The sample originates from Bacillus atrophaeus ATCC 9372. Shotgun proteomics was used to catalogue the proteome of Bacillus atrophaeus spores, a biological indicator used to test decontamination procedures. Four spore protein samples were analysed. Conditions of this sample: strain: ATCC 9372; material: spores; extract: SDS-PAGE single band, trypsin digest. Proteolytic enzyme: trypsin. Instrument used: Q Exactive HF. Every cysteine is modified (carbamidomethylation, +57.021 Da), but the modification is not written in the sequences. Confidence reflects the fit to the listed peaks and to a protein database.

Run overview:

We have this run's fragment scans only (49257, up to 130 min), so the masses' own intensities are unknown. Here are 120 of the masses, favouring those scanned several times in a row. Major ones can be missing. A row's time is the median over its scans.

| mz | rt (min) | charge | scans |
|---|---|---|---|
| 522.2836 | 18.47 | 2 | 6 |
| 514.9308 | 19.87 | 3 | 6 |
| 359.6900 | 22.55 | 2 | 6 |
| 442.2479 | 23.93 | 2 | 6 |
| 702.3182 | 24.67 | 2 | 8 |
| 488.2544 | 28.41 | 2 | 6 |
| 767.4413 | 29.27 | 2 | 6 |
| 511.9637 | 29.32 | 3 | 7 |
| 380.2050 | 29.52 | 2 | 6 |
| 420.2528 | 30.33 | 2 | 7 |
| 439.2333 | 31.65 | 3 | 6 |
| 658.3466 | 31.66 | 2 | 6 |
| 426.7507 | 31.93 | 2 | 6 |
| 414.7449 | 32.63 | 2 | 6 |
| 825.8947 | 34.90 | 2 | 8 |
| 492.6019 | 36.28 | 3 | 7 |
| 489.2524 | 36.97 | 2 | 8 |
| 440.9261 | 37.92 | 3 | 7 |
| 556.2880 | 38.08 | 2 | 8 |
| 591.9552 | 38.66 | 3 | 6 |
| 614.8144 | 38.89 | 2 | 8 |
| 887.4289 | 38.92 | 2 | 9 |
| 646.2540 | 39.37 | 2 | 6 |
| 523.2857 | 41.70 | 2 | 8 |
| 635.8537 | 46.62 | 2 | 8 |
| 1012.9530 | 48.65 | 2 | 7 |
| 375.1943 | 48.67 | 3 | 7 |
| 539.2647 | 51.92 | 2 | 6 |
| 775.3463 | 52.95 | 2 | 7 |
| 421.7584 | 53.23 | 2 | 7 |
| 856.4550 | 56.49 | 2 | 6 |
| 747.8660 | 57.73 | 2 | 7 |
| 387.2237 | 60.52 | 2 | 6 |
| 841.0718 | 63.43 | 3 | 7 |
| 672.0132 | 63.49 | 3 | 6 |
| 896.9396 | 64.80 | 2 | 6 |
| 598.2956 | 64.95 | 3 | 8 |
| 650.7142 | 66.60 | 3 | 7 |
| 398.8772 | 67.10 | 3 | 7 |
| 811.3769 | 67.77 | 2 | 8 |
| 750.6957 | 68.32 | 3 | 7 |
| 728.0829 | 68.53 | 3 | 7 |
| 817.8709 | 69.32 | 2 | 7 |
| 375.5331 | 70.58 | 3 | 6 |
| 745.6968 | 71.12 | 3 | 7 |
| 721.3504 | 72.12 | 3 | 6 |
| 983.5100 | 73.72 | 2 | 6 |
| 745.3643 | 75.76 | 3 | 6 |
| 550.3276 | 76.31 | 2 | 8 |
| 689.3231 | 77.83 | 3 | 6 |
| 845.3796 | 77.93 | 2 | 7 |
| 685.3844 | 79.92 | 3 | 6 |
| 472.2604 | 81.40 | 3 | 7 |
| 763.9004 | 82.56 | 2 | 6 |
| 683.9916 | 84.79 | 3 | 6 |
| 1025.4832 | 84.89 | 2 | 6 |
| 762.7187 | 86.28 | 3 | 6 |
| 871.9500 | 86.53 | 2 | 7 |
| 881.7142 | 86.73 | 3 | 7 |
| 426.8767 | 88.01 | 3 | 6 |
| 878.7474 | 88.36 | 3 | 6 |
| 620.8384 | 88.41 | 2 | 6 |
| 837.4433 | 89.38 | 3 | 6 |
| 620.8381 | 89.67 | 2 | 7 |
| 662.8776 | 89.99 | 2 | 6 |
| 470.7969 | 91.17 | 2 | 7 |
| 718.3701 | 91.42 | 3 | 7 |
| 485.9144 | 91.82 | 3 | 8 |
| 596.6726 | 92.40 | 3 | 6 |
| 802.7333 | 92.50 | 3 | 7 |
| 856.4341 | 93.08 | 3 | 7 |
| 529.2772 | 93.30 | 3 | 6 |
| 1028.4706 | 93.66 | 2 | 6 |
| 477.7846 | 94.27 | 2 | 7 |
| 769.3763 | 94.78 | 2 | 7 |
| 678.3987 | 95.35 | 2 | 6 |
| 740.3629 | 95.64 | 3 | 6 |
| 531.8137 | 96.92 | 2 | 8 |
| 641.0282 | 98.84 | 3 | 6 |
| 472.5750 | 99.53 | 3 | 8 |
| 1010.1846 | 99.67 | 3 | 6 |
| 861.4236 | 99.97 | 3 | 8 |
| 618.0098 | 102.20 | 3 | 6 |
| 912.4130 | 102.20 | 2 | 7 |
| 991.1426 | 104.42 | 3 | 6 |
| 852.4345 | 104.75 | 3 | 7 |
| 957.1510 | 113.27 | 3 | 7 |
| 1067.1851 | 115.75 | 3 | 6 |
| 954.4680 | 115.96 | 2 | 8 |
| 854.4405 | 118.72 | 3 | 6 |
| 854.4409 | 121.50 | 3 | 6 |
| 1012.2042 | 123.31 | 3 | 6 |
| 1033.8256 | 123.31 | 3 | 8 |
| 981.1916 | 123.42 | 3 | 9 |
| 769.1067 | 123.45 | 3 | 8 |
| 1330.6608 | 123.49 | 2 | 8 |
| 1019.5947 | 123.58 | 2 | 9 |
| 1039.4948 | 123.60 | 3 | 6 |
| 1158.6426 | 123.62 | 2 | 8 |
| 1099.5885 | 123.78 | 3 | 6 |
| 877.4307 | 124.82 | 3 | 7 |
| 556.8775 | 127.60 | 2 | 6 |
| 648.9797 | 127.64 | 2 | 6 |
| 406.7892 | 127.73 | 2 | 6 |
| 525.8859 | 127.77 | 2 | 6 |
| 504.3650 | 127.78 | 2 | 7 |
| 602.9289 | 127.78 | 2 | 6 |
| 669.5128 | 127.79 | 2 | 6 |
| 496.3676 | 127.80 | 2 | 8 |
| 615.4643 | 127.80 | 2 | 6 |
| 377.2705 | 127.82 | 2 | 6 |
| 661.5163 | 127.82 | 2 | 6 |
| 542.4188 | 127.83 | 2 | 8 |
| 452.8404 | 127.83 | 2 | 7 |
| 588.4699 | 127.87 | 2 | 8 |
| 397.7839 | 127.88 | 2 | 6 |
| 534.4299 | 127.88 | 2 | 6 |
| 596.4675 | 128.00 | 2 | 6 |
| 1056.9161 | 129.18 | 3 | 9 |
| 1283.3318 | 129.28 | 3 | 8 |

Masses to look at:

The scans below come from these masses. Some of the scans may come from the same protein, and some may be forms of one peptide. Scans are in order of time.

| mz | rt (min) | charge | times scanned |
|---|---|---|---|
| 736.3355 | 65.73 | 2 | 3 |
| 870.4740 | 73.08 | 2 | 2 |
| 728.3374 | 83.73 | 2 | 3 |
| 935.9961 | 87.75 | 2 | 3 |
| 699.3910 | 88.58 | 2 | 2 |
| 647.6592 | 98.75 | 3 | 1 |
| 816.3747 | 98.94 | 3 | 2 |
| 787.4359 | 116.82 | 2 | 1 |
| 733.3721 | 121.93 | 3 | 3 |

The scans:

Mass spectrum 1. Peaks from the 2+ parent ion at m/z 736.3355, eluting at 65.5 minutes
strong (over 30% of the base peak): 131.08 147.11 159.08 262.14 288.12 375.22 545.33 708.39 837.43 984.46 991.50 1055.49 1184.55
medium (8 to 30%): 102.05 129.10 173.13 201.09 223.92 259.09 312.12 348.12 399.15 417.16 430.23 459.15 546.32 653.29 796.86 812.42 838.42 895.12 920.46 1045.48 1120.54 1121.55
Peptide: SAEEAM[+15.9949]EYGLIDK
Estimated confidence: very high
Peak identities:
  102.05 immonium E
  129.10 y1-H2O+
  131.08 a2+
  147.11 y1+
  159.08 b2+
  201.09 int. AE
  259.09 int. EE
  262.14 y2+
  288.12 b3+
  348.12 int. EAM[+15.9949]
  375.22 y3+
  399.15 b4-H2O+
  417.16 b4+
  545.33 y5+
  708.39 y6+
  837.43 y7+
  920.46 y8-CH4SO+
  984.46 y8+
  1055.49 y9+
  1120.54 y10-CH4SO+
  1121.55 y10-CH4SO+ isotope
  1184.55 y10+

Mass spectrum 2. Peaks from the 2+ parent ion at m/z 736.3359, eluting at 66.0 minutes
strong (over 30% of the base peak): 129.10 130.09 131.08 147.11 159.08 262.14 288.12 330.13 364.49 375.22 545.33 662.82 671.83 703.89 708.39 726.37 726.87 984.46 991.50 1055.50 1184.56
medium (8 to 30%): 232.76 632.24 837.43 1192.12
Same precursor as scan 1 and at about the same time. Recurring here: that scan's y2+, y3+, y5+, y6+, y7+, y8+, y9+ and y10+.
Peptide: SAEEAM[+15.9949]EYGLIDK
Estimated confidence: very high
Peak identities:
  129.10 y1-H2O+
  130.09 y1-NH3+
  131.08 a2+
  147.11 y1+
  159.08 b2+
  262.14 y2+
  288.12 b3+
  375.22 y3+
  545.33 y5+
  708.39 y6+
  837.43 y7+
  984.46 y8+
  991.50 y9-CH4SO+
  1055.50 y9+
  1184.56 y10+

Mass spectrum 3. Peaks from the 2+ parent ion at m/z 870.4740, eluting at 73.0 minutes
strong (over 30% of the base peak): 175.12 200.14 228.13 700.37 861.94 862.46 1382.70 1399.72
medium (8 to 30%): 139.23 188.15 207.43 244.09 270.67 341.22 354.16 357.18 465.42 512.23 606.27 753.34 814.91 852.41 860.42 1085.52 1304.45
Peptide: NLIPTVIEQTNRGER
Estimated confidence: high
Peak identities:
  175.12 y1+
  200.14 a2+
  228.13 b2+
  341.22 b3+
  700.37 y12++
  1382.70 y12-NH3+
  1399.72 y12+

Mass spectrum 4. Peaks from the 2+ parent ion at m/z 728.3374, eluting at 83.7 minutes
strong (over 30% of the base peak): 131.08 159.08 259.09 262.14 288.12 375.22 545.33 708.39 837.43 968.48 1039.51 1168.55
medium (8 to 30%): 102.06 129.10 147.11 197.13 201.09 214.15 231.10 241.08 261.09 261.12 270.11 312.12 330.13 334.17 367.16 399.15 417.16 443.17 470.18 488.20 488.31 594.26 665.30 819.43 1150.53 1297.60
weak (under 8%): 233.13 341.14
Relative to scan 1, this peptide measures about 16.00 Da lighter. Shared peaks include scan 1's b3+, b4+, y1+, y2+, y3+, y5+, y6+ and y7+. Shifted by that mass: that scan's y8+ to 968.48, y9+ to 1039.51, y10+ to 1168.55.
Peptide: SAEEAMEYGLIDK
Estimated confidence: very high
Peak identities:
  102.06 immonium E
  129.10 y1-H2O+
  131.08 a2+
  147.11 y1+
  159.08 b2+
  201.09 int. AE
  231.10 int. EE-CO
  241.08 int. EE-H2O
  259.09 int. EE
  261.09 int. ME
  262.14 y2+
  270.11 b3-H2O+
  288.12 b3+
  312.12 int. AEE-H2O
  330.13 int. AEE
  334.17 int. YGL
  375.22 y3+
  399.15 b4-H2O+
  417.16 b4+
  470.18 b5-H2O+
  488.20 b5+
  488.31 y4+
  545.33 y5+
  708.39 y6+
  819.43 y7-H2O+
  837.43 y7+
  968.48 y8+
  1039.51 y9+
  1168.55 y10+
  1297.60 y11+

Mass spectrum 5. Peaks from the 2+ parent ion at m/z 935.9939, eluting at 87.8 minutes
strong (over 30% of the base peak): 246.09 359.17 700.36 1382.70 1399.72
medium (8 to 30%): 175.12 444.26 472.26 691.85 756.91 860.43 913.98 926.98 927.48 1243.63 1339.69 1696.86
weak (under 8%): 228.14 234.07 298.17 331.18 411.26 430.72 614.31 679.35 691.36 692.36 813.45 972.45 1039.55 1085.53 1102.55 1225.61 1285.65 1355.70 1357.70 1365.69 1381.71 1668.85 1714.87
Against scan 3, this peptide measures about 131.04 Da heavier. The peaks in common include that scan's y1+, y12+ and y12++. Moved by the same mass: scan 3's b2+ to 359.17 (b3+ here), b3+ to 472.26 (b4+ here).
Peptide: MNLIPTVIEQTNRGER
Estimated confidence: high
Peak identities:
  175.12 y1+
  228.14 int. NL
  246.09 b2+
  298.17 int. PTV
  331.18 a3+
  359.17 b3+
  411.26 int. IPTV
  444.26 a4+
  472.26 b4+
  691.36 y12-H2O++
  691.85 y12-NH3++
  700.36 y12++
  756.91 y13++
  813.45 y14++
  860.43 y7+
  926.98 precursor-H2O++
  927.48 precursor-NH3++
  972.45 y8-NH3+
  1085.53 y9-NH3+
  1102.55 y9+
  1285.65 y11-NH3+
  1381.71 y12-H2O+
  1382.70 y12-NH3+
  1399.72 y12+
  1696.86 b15+

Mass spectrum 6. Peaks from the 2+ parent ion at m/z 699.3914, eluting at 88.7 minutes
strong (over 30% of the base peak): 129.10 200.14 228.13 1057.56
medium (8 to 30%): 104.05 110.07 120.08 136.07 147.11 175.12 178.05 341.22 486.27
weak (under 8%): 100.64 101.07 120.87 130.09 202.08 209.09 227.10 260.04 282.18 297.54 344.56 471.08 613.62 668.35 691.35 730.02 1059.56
Compared with scan 3, this peptide measures about 342.17 Da lighter. The peaks in common include scan 3's b2+, b3+ and y1+. Moved by the same mass: that scan's y12+ to 1057.56 (y9+ here).
Peptide: NLIPTVIEQTNR
Estimated confidence: high
Peak identities:
  101.07 immonium Q
  175.12 y1+
  200.14 a2+
  228.13 b2+
  341.22 b3+
  1057.56 y9+

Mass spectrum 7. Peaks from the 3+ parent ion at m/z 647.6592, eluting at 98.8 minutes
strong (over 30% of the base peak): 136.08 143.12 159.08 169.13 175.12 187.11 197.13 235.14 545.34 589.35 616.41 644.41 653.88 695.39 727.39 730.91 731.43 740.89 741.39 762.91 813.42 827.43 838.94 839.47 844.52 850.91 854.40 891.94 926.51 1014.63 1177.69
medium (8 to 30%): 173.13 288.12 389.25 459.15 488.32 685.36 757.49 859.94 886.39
Relative to scan 2, the neutral mass is about 469.30 Da heavier. Recurring here: scan 2's b2+ and b3+. Moved by the same mass: scan 2's y1+ to 616.41 (y5+ here), y3+ to 844.52 (y7+ here), y5+ to 1014.63 (y9+ here), y6+ to 1177.69 (y10+ here).
Peptide: SAEEAM[+15.9949]EYGLIDKVLTR
Estimated confidence: very high
Peak identities:
  136.08 immonium Y
  159.08 b2+
  175.12 y1+
  288.12 b3+
  389.25 y3+
  488.32 y4+
  589.35 y10++
  616.41 y5+
  653.88 y11++
  695.39 y12-CH4SO++
  727.39 y12++
  730.91 y13-CH4SO++
  762.91 y13++
  827.43 y14++
  844.52 y7+
  891.94 y15++
  1014.63 y9+
  1177.69 y10+

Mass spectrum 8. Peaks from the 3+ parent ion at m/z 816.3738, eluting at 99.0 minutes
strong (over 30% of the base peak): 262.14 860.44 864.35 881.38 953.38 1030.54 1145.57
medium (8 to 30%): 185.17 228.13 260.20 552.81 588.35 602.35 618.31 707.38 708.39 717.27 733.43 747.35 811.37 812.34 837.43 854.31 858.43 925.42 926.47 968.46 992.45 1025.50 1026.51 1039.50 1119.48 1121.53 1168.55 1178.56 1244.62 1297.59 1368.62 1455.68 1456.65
Relative to scan 4, this peptide measures about 991.44 Da heavier. The peaks in common include scan 4's y2+, y6+, y7+, y8+, y9+, y10+ and y11+.
Peptide: DTDRDNFKSAEEAMEYGLIDK
Estimated confidence: very high
Peak identities:
  262.14 y2+
  708.39 y6+
  717.27 b6+
  837.43 y7+
  864.35 b7+
  968.46 y8+
  992.45 b8+
  1039.50 y9+
  1168.55 y10+
  1297.59 y11+
  1368.62 y12+
  1455.68 y13+

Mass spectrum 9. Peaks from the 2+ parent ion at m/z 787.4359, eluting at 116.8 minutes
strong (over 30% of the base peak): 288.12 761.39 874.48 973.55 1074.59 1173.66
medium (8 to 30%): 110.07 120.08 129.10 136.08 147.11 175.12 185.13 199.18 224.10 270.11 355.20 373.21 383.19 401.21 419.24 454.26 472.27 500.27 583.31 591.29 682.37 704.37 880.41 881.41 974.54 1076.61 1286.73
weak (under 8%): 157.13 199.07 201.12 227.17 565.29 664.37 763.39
Peptide: ESAIVTVIGLGDIMR
Estimated confidence: very high
Peak identities:
  157.13 int. AI-CO
  175.12 y1+
  185.13 int. AI
  199.07 b2-H2O+
  201.12 int. VT
  270.11 b3-H2O+
  288.12 b3+
  373.21 a4+
  383.19 b4-H2O+
  401.21 b4+
  419.24 y3+
  472.27 a5+
  500.27 b5+
  583.31 b6-H2O+
  591.29 y5+
  682.37 b7-H2O+
  704.37 y6+
  761.39 y7+
  874.48 y8+
  973.55 y9+
  1074.59 y10+
  1173.66 y11+
  1286.73 y12+

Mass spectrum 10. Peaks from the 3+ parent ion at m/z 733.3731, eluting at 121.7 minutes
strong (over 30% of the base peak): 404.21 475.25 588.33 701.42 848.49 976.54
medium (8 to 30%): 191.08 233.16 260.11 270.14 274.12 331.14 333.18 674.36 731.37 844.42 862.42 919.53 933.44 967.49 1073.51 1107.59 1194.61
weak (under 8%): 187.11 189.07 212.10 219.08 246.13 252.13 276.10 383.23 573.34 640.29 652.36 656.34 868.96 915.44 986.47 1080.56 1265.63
Peptide: VSTICIGMAASMGAFLLAAGEK
Estimated confidence: very high
Peak identities:
  187.11 b2+
  189.07 int. GM
  191.08 int. SM-CO
  219.08 int. SM
  246.13 int. IC-CO
  260.11 int. GMA
  270.14 b3-H2O+
  274.12 int. IC
  276.10 int. SMG
  331.14 int. CIG
  333.18 y3+
  383.23 b4-H2O+
  404.21 y4+
  475.25 y5+
  588.33 y6+
  656.34 b6-H2O+
  674.36 b6+
  701.42 y7+
  731.37 b7+
  844.42 b8-H2O+
  848.49 y8+
  862.42 b8+
  915.44 b9-H2O+
  919.53 y9+
  933.44 b9+
  976.54 y10+
  986.47 b10-H2O+
  1073.51 b11-H2O+
  1107.59 y11+
  1194.61 y12+
  1265.63 y13+

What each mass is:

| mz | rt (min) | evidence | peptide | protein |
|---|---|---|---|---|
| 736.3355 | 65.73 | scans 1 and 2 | SAEEAM[+15.9949]EYGLIDK | clpP |
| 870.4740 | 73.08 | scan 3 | NLIPTVIEQTNRGER | clpP |
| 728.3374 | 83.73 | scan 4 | SAEEAMEYGLIDK | clpP |
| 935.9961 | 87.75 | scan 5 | MNLIPTVIEQTNRGER | clpP |
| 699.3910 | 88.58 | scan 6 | NLIPTVIEQTNR | clpP |
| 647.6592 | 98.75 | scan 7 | SAEEAM[+15.9949]EYGLIDKVLTR | clpP |
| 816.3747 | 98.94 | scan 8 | DTDRDNFKSAEEAMEYGLIDK | clpP |
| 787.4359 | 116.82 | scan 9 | ESAIVTVIGLGDIMR | High affinity arginine ABC transporter permease (A0ABN3ZAQ5) |
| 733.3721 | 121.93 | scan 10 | VSTICIGMAASMGAFLLAAGEK | clpP |

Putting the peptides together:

- Scans 1, 2, 3, 4, 5, 6, 7, 8 and 10: 7 peptides of ATP-dependent Clp protease proteolytic subunit (clpP, A0ABM5M1A6). These scans cover residues 1-16, 88-109 and 168-192 of its 198 residues.